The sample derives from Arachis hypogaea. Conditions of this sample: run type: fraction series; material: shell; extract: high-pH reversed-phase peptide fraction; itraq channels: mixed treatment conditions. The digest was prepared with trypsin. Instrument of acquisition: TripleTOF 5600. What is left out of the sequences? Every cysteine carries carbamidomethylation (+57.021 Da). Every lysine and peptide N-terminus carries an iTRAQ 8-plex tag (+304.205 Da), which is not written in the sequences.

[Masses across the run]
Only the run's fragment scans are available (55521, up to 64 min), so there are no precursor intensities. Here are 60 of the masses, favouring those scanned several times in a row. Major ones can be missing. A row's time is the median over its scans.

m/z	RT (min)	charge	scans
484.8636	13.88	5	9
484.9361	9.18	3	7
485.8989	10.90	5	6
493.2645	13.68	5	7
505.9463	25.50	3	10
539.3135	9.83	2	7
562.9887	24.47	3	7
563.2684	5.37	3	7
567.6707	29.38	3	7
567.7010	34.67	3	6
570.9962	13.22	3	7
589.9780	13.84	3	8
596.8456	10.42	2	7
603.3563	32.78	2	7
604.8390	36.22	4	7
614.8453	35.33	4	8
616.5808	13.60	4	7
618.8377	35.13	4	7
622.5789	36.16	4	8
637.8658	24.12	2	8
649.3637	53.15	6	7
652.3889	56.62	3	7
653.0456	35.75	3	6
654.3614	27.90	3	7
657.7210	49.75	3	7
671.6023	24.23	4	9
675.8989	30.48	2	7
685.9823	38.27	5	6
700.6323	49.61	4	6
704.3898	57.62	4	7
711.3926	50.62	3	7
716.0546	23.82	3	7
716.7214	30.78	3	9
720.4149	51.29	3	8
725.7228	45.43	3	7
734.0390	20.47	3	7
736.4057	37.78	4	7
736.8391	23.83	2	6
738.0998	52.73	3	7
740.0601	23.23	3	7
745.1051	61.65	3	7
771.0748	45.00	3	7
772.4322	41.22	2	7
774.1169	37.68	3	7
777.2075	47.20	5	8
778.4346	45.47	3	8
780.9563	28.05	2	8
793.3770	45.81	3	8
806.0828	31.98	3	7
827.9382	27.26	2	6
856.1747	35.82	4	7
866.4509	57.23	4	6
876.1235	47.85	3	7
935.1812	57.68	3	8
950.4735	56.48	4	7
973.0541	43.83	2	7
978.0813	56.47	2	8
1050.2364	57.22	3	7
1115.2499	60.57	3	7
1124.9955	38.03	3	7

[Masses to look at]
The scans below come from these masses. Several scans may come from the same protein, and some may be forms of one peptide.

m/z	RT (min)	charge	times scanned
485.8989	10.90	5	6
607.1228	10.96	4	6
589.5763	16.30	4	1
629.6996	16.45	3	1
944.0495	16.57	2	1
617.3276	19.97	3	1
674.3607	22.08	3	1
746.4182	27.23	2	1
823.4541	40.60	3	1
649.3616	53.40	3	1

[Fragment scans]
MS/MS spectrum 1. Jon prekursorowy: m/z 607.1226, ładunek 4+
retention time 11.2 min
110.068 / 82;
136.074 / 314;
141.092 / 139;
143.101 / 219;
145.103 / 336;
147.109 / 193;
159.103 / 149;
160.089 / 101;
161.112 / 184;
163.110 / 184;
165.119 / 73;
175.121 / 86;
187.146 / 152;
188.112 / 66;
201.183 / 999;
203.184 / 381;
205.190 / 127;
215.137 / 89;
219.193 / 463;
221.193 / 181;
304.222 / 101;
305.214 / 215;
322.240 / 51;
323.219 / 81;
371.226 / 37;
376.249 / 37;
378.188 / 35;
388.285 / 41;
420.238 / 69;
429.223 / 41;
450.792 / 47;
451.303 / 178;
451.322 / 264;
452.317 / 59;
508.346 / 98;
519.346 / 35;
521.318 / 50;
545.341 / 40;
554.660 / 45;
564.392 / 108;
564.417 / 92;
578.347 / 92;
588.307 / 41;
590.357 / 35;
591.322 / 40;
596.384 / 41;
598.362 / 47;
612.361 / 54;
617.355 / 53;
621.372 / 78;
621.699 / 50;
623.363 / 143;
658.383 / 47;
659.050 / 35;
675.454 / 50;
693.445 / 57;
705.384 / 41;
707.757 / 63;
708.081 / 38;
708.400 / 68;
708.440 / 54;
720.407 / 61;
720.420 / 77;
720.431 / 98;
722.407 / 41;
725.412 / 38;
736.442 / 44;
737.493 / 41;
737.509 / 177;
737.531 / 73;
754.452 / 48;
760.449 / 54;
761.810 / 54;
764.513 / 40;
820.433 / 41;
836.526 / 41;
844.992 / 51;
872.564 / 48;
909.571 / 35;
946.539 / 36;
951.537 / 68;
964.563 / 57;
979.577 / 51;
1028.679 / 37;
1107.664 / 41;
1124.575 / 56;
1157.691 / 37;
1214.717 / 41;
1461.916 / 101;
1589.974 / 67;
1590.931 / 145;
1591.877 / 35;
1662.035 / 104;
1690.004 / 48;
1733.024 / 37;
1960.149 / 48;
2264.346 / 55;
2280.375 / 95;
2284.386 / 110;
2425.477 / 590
Ion assignments:
y1 451.322
y2 564.392
y3 693.445
y6 964.563
y9^2 844.992
b1 737.509
b2^2 450.792
b4 1461.916
b5 1590.931
b7 1733.024
b7^3 578.347
b8^3 621.372
b9^3 659.050
y6-18 946.539
y8-18^2 754.452
b9-17^2 979.577
a2 872.564
prec 2425.477
immonium Y 136.074
intact tag 305.214
Sequence: KYKEEAAELK 0.99
Source protein: transketolase (Ahy_A02g006335, A0A445EA33)

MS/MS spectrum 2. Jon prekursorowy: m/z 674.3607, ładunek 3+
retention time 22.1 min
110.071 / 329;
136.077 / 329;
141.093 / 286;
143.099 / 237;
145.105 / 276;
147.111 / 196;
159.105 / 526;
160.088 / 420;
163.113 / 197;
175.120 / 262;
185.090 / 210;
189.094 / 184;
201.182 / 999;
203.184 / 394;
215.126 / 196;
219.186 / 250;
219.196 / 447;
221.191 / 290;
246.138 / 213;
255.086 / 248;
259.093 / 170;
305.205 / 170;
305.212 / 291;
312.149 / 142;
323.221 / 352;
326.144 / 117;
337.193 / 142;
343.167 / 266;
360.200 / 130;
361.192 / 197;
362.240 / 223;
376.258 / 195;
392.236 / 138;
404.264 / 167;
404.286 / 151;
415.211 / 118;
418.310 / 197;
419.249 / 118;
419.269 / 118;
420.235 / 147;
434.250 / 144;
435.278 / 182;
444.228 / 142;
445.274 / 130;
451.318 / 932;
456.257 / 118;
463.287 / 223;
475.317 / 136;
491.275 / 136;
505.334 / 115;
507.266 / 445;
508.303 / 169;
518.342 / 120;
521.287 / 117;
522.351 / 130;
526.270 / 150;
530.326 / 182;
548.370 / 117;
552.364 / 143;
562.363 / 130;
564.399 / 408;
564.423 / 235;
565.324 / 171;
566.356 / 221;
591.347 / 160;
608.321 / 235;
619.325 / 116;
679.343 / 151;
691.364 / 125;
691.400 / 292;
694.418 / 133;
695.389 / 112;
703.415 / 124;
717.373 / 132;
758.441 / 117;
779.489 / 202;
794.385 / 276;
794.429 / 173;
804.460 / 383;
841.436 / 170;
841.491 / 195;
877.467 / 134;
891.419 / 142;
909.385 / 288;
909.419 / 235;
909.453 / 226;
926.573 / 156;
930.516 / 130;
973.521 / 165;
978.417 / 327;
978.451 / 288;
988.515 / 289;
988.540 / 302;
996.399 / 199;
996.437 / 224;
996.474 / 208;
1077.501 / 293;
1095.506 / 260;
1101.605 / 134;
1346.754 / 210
Ion assignments:
y1 451.318
y2 564.399
y4 779.489
y5 926.573
b2 507.266
b3 608.321
b4 679.343
b5 794.385
b6 909.419
b7 996.437
b8 1095.506
b7-18 978.417
b8-18 1077.501
intact tag 305.212
Sequence: SDTADDSVFSQLK 0.99
Source protein: Protein kinase domain-containing protein (Ahy_B01g052936, A0A445AQQ0)

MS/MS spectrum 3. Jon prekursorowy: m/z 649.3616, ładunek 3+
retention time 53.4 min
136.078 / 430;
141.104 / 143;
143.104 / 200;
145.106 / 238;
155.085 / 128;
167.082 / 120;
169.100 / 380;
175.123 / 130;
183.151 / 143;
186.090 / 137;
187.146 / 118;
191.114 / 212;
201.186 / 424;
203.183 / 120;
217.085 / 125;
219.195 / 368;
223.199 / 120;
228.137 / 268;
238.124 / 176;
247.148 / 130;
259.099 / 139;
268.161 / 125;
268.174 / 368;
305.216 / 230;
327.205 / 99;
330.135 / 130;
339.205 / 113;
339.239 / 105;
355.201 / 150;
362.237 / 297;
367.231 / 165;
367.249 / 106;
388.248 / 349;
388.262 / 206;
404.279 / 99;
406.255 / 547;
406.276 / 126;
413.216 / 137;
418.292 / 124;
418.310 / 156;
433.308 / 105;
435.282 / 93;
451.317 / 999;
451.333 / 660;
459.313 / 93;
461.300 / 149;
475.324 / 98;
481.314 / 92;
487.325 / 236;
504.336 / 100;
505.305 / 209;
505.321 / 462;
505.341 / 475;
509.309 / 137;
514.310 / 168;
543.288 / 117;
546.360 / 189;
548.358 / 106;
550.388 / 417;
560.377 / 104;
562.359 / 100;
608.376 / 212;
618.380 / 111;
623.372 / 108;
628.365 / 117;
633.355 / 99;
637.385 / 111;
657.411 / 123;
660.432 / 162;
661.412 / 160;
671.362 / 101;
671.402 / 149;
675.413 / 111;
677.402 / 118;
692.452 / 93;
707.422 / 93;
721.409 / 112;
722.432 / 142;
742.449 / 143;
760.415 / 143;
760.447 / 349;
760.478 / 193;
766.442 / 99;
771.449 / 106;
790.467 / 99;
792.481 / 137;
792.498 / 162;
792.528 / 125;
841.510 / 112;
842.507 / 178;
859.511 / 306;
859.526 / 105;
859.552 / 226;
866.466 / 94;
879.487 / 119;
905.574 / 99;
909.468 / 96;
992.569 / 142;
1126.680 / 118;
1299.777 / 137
Ion assignments:
y1 451.317
y2 637.385
y3 766.442
b1 418.292
b2 546.360
b3 677.402
b4 790.467
y1-18 433.308
Sequence: LQMLQDFEWK 0.75
Source protein: Nuclear matrix constituent protein 1-like protein (Ahy_B05g076570, A0A444Z3J9), if the peptide is right
Probably mixed in: TVPSAVPAVVFLSGGQSEEEATLNLNAINQVK/6 at m/z 649.36, with y2 550.388, b5 760.447, y4 792.481, y5 905.574, b9 1126.680

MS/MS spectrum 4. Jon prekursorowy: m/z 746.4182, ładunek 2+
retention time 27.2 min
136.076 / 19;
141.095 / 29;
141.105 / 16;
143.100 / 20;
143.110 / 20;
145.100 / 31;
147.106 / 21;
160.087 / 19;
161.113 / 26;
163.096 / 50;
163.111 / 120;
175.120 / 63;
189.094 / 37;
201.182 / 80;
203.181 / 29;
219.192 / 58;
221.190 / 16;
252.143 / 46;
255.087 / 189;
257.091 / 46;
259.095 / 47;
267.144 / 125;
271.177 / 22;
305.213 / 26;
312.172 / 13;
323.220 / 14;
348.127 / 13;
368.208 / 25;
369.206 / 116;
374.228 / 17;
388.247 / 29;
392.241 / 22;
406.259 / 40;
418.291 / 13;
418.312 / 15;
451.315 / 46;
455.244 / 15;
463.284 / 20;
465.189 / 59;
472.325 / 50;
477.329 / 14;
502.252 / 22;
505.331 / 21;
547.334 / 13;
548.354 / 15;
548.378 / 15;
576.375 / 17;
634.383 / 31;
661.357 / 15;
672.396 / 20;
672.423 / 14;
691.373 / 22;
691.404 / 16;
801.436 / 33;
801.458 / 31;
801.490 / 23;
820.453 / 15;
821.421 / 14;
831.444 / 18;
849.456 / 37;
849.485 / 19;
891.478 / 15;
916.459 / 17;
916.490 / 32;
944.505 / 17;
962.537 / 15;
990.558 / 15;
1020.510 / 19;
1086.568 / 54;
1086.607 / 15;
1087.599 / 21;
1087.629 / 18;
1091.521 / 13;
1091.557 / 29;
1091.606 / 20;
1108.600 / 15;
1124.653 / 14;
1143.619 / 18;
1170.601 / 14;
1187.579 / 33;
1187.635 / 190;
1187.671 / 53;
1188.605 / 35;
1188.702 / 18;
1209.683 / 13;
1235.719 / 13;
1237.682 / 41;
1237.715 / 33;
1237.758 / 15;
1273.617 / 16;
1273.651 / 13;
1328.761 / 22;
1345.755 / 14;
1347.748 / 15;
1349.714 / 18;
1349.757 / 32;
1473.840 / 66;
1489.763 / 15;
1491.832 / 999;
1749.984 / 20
Ion assignments:
y1 175.120
y4 472.325
y6 672.396
y7 801.436
y8 916.459
y10 1086.568
b1 406.259
b2 463.284
b3 576.375
b4 691.404
b6 891.478
b7 1020.510
b8 1091.557
y2-17 271.177
a3 548.378
prec 1491.832
intact tag 305.213
Sequence: TGIDEAEALIR 0.90
Source protein: Vesicle transport v-SNARE N-terminal domain-containing protein (Ahy_A10g047610, A0A445B322)

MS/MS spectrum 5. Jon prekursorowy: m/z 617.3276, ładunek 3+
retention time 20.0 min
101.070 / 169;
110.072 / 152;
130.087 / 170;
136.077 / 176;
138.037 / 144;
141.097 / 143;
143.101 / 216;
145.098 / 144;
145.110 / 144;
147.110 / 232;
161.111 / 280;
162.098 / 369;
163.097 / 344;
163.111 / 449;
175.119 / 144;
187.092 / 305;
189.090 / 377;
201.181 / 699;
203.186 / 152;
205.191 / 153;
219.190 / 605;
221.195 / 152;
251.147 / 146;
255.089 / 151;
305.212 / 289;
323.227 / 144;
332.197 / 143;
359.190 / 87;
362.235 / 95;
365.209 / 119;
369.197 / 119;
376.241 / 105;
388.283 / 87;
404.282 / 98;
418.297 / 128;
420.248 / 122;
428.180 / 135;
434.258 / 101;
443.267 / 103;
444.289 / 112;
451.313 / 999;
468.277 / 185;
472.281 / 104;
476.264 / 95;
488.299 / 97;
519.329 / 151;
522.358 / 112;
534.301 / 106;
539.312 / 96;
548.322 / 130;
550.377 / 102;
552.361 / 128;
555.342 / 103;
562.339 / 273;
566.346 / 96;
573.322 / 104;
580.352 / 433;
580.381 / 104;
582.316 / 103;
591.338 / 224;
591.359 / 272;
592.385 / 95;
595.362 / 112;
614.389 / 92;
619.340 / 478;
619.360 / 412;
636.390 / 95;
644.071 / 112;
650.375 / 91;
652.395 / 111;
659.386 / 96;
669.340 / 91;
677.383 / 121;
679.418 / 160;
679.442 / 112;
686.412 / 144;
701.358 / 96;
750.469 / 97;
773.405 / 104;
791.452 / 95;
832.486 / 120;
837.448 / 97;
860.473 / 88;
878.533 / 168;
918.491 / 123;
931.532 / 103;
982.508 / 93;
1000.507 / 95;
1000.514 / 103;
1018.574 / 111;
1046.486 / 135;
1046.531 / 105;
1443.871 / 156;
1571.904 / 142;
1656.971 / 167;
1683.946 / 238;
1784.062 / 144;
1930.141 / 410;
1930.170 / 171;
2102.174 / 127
Ion assignments:
y1 451.313
y2 566.346
y3^2 332.197
y6 982.508
b1 468.277
b2 539.312
b3 652.395
immonium Y 136.077
intact tag 305.212
Sequence: YAISEGFDPDK 0.90
Source protein: 4-hydroxy-3-methylbut-2-enyl diphosphate reductase (Ahy_B03g068148, A0A445A8U5)

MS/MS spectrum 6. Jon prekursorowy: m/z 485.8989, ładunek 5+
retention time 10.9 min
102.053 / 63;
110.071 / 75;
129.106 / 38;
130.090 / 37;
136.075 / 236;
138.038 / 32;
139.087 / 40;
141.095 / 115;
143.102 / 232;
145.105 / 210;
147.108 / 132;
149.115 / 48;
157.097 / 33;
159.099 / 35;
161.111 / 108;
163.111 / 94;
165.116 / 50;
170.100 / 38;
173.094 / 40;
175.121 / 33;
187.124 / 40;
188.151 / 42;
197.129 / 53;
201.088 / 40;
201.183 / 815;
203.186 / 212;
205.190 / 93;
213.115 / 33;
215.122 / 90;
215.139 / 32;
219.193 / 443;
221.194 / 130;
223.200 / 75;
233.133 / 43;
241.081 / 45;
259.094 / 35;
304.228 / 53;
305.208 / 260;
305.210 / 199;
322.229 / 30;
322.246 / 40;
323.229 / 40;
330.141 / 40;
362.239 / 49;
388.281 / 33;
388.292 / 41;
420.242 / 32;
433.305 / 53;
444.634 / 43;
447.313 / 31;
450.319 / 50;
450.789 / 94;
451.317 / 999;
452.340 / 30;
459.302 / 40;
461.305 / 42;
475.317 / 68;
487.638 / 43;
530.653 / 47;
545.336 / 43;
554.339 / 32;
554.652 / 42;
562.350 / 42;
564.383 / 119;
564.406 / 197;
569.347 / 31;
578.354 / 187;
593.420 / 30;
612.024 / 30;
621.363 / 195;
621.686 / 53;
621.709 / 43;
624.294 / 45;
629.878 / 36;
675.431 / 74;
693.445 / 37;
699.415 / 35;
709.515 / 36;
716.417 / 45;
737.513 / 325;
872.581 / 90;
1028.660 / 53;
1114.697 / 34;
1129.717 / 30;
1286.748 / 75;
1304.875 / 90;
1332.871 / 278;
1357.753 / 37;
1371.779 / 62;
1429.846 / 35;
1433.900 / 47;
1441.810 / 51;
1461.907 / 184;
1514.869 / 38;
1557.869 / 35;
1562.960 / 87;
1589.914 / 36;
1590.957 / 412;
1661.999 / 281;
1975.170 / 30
Same neutral mass as scan 1, at another charge and at about the same time. Recurring here: that scan's b1, b2^2, b4, b5, b7^3, b8^3, y1 and y3.
Ion assignments:
y1 451.317
y2 564.406
y3 693.445
b1 737.513
b2^2 450.789
b3 1332.871
b4 1461.907
b5 1590.957
b6 1661.999
b7^3 578.354
b8^3 621.363
b9 1975.170
y1-18 433.305
y3-18 675.431
a1 709.515
a2 872.581
a3 1304.875
a5 1562.960
immonium E 102.053
immonium Y 136.075
intact tag 305.210
Sequence: KYKEEAAELK 0.99
Source protein: transketolase (Ahy_A02g006335, A0A445EA33)

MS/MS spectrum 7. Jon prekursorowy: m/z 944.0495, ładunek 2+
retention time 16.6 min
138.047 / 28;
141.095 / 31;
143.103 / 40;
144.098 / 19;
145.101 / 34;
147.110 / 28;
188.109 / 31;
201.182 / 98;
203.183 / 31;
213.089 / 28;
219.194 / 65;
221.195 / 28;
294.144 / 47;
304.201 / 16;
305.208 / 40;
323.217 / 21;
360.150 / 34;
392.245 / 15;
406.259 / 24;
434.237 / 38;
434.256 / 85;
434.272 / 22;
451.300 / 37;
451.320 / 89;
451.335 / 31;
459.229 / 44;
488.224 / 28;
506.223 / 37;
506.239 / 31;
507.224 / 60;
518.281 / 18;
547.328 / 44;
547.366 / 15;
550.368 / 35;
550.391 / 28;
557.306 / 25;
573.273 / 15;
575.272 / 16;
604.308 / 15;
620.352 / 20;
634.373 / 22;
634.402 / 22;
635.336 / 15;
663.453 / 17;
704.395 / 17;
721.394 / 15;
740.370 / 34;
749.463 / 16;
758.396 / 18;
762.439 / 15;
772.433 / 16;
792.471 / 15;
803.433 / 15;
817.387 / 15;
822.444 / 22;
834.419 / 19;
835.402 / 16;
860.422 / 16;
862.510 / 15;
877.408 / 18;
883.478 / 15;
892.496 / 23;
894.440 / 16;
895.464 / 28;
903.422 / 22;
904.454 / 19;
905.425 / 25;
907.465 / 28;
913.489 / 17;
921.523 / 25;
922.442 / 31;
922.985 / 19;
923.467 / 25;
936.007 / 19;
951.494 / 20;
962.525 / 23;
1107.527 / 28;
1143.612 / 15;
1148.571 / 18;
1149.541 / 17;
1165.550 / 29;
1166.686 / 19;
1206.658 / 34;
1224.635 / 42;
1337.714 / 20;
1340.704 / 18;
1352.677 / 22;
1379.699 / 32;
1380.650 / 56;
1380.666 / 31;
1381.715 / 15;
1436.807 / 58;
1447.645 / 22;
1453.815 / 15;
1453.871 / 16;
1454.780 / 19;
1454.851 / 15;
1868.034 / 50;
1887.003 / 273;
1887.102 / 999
Ion assignments:
y1 451.320
y2 550.391
y8 1166.686
y11 1453.815
b1 434.256
b3 634.373
b4 721.394
b5 822.444
b6 951.494
b9 1224.635
b10 1337.714
b11 1436.807
b8-18 1107.527
a1 406.259
prec 1887.102
Sequence: EISSTESSVLVK 0.90
Source protein: Mitotic spindle checkpoint protein MAD1 (Ahy_A01g000601, A0A445EKM5)

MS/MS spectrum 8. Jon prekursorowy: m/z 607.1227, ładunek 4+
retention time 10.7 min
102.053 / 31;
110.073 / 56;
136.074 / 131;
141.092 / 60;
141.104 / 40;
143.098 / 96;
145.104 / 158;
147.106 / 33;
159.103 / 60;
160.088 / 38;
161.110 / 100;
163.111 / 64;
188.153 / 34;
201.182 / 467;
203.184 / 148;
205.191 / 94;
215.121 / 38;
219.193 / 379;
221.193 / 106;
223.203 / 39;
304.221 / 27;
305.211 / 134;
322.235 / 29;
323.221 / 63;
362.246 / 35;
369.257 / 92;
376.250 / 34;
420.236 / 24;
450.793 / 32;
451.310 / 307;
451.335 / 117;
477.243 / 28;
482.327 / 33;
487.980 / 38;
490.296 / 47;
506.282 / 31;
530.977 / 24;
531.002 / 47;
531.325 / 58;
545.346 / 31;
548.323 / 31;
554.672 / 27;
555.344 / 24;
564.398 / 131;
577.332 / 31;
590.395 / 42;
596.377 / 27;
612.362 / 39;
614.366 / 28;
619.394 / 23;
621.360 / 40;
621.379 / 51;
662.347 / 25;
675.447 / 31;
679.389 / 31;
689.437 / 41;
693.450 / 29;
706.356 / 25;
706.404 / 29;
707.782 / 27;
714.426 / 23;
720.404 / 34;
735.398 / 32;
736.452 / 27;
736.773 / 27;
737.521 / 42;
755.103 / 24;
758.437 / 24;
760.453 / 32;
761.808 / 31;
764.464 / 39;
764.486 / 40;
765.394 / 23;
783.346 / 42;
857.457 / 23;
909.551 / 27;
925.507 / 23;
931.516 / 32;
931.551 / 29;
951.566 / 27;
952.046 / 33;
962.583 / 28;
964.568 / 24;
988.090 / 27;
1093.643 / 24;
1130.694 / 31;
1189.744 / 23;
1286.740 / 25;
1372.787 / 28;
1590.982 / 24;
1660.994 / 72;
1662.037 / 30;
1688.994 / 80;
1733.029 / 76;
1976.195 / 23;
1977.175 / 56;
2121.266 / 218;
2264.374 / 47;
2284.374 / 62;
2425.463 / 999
The same precursor as scan 1 and at about the same time. The peaks in common include that scan's b1, b2^2, b7, b8^3, y1, y2, y3 and y6.
Ion assignments:
y1 451.310
y2 564.398
y3 693.450
y4 764.486
y6 964.568
y9 1688.994
b1 737.521
b1^2 369.257
b2^2 450.793
b4^3 487.980
b5 1590.982
b5^3 531.002
b6^3 554.672
b7 1733.029
b8^2 931.551
b8^3 621.360
b9^2 988.090
y3-18 675.447
immonium Y 136.074
Sequence: KYKEEAAELK 0.99
Source protein: transketolase (Ahy_A02g006335, A0A445EA33)

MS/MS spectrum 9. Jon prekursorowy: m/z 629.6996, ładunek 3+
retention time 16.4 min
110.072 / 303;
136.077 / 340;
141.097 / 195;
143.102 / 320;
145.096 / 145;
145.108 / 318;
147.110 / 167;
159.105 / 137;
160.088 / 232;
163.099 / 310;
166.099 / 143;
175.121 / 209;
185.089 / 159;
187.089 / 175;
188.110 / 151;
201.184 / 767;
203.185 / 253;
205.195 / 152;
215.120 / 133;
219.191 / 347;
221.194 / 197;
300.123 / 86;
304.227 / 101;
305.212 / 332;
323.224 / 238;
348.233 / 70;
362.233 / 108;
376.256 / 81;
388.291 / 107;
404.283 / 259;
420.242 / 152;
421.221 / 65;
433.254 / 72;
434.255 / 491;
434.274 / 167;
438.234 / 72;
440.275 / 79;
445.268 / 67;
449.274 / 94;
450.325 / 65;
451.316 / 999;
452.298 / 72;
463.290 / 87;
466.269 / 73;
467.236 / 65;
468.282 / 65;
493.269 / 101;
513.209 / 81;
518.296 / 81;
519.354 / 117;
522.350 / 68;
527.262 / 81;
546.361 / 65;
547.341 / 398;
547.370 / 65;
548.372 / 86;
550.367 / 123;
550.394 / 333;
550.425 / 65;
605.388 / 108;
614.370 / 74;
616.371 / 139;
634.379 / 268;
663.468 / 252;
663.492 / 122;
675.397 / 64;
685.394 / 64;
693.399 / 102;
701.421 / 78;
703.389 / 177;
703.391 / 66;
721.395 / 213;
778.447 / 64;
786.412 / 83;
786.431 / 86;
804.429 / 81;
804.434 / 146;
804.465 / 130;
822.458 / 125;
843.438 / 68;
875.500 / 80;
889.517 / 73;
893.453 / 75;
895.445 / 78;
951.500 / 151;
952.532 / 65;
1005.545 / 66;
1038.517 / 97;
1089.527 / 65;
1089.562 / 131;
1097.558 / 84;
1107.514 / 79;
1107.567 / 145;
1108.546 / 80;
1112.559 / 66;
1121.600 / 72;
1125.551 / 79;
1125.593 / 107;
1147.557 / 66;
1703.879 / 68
Same neutral mass as scan 7, in a different charge state and at about the same time. Shared peaks include that scan's b1, b3, b4, b5, b6, y1 and y2.
Ion assignments:
y1 451.316
y2 550.394
y3 663.468
b1 434.255
b2 547.341
b3 634.379
b4 721.395
b5 822.458
b6 951.500
b7 1038.517
b8 1125.551
b3-18 616.371
b4-18 703.391
b5-18 804.434
b8-18 1107.567
a2 519.354
a8 1097.558
intact tag 305.212
Sequence: EISSTESSVLVK 0.99
Source protein: Mitotic spindle checkpoint protein MAD1 (Ahy_A01g000601, A0A445EKM5)

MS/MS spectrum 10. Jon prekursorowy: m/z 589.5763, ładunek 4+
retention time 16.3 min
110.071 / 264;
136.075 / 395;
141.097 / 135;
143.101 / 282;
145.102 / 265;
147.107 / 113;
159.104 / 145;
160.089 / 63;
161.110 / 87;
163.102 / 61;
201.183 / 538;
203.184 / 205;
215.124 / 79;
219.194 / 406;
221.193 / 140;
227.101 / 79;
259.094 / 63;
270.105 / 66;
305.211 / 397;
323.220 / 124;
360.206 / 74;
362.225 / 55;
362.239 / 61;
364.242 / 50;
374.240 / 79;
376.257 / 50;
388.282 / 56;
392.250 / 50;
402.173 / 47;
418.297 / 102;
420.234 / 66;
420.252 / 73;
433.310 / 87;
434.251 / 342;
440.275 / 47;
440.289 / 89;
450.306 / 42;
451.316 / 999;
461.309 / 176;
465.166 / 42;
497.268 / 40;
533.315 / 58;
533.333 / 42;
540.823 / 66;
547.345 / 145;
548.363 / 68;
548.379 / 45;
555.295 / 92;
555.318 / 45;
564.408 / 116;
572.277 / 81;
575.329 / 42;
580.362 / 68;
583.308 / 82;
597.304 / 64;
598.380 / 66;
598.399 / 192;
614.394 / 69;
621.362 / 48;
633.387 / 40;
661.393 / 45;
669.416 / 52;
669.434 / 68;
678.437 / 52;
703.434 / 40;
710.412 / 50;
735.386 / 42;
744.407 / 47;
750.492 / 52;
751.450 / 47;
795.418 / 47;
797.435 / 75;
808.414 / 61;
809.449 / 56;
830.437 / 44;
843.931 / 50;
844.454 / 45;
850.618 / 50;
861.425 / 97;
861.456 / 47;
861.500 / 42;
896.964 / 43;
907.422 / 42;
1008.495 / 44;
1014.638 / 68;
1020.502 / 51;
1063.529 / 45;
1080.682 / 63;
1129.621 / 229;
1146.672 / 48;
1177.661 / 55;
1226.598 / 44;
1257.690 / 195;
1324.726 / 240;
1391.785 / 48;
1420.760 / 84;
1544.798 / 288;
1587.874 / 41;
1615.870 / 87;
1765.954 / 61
Ion assignments:
y1 451.316
y2 598.380
y3 669.416
b1 418.297
b4^2 540.823
b6 1324.726
b7^2 744.407
b8 1544.798
b9 1615.870
b9^2 808.414
b10^2 843.931
y4-17^2 362.225
b7-18^2 735.386
immonium Y 136.075
intact tag 305.211
Sequence: IKDDEDYGAAAFK 0.99
Source protein: Glycosyltransferase (Ahy_B04g073558, A0A444ZQN4)

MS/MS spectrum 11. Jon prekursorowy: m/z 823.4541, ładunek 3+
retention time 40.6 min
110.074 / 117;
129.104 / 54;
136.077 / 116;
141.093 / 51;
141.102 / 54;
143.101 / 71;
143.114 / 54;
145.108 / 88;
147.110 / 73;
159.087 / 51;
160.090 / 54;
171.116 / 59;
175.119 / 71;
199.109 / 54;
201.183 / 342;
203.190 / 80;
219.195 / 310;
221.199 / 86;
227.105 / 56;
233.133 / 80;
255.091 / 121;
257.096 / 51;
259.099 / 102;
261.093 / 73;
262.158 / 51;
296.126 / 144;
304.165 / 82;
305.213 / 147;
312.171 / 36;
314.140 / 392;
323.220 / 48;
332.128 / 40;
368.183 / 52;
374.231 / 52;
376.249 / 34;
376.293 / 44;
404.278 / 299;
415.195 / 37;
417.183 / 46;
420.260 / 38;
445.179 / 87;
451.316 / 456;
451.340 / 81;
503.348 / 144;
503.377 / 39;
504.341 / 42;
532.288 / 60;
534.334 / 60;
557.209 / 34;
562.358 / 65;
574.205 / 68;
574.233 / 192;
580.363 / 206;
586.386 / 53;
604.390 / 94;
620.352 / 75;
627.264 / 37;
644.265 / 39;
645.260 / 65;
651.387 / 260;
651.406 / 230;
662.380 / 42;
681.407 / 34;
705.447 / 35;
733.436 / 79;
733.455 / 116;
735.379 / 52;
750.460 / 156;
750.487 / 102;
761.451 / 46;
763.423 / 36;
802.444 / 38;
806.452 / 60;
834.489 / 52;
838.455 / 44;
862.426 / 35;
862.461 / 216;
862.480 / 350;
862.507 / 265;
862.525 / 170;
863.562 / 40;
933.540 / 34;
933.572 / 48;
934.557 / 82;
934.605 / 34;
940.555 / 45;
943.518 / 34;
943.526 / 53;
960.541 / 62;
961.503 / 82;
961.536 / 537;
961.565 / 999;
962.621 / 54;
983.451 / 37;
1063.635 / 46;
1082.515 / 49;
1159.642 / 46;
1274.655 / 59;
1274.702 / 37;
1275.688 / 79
Ion assignments:
y1 451.316
y2 580.363
y3 651.406
y4 750.460
y5 863.562
y6 934.605
y7 1063.635
b1 404.278
b2 503.348
b3 604.390
b4 733.436
b5 862.480
b6 961.536
b8 1159.642
b9 1274.655
y2-18 562.358
b3-18 586.386
b6-18 943.526
a1 376.293
a5 834.489
int(MEA) 332.128
intact tag 305.213
Sequence: VVTEEVPTDMEALVAEK 0.99
Source protein: Elongation factor G, mitochondrial (Ahy_A06g030071, A0A445CV40)

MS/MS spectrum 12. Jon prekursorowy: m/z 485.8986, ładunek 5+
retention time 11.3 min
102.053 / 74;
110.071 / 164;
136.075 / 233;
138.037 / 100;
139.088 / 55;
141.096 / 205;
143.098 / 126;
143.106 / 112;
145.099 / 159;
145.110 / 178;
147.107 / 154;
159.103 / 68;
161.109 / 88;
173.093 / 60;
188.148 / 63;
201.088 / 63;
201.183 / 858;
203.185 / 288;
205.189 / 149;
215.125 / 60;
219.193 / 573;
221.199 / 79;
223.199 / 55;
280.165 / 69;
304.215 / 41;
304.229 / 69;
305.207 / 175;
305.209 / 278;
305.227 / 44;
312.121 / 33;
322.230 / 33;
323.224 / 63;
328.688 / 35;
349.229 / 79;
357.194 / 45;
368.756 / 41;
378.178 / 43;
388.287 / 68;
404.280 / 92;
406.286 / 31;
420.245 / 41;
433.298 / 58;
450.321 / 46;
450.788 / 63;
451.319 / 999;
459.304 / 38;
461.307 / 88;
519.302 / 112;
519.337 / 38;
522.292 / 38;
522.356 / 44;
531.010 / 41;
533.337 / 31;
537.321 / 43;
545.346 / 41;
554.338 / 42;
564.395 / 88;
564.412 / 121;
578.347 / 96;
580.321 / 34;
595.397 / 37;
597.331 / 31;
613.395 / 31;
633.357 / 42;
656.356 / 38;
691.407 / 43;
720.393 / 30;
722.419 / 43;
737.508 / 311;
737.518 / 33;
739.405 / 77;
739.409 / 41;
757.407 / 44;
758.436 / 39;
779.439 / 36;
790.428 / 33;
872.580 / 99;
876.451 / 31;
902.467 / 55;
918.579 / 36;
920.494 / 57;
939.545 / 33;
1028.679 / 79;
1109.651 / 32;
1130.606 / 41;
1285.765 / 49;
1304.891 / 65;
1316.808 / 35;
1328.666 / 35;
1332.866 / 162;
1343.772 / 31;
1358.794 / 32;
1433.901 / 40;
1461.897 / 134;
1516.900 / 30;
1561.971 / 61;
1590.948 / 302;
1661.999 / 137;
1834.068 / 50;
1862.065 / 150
Same precursor as scan 6 and at about the same time. Recurring here: that scan's b2^2, b3, b4, b5, b6, b7^3, y1 and y2.
Ion assignments:
y1 451.319
y2 564.395
b1 737.508
b2^2 450.788
b3 1332.866
b4 1461.897
b5 1590.948
b6 1661.999
b7^3 578.347
b8 1862.065
a2 872.580
a8 1834.068
immonium E 102.053
immonium Y 136.075
intact tag 305.209
Sequence: KYKEEAAELK 0.99
Source protein: transketolase (Ahy_A02g006335, A0A445EA33)

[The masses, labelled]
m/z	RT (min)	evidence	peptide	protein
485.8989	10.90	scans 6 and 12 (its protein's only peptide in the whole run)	KYKEEAAELK	transketolase (A0A445EA33) (rests on one peptide)
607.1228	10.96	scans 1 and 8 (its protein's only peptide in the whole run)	KYKEEAAELK	transketolase (A0A445EA33) (rests on one peptide)
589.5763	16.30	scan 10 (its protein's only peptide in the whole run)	IKDDEDYGAAAFK	Glycosyltransferase (A0A444ZQN4) (rests on one peptide)
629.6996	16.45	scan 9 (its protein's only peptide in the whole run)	EISSTESSVLVK	Mitotic spindle checkpoint protein MAD1 (A0A445EKM5) (rests on one peptide)
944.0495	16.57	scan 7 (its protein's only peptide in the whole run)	EISSTESSVLVK	Mitotic spindle checkpoint protein MAD1 (A0A445EKM5) (rests on one peptide)
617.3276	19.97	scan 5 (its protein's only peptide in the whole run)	YAISEGFDPDK	4-hydroxy-3-methylbut-2-enyl diphosphate reductase (A0A445A8U5) (rests on one peptide)
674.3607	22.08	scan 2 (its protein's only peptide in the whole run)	SDTADDSVFSQLK	Protein kinase domain-containing protein (A0A445AQQ0) (rests on one peptide)
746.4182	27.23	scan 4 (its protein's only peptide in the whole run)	TGIDEAEALIR	Vesicle transport v-SNARE N-terminal domain-containing protein (A0A445B322) (rests on one peptide)
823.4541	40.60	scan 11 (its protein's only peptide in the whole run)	VVTEEVPTDMEALVAEK	Elongation factor G, mitochondrial (A0A445CV40) (rests on one peptide)
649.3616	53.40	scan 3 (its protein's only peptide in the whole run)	LQMLQDFEWK (uncertain)	Nuclear matrix constituent protein 1-like protein (A0A444Z3J9), if the peptide is right (rests on one peptide)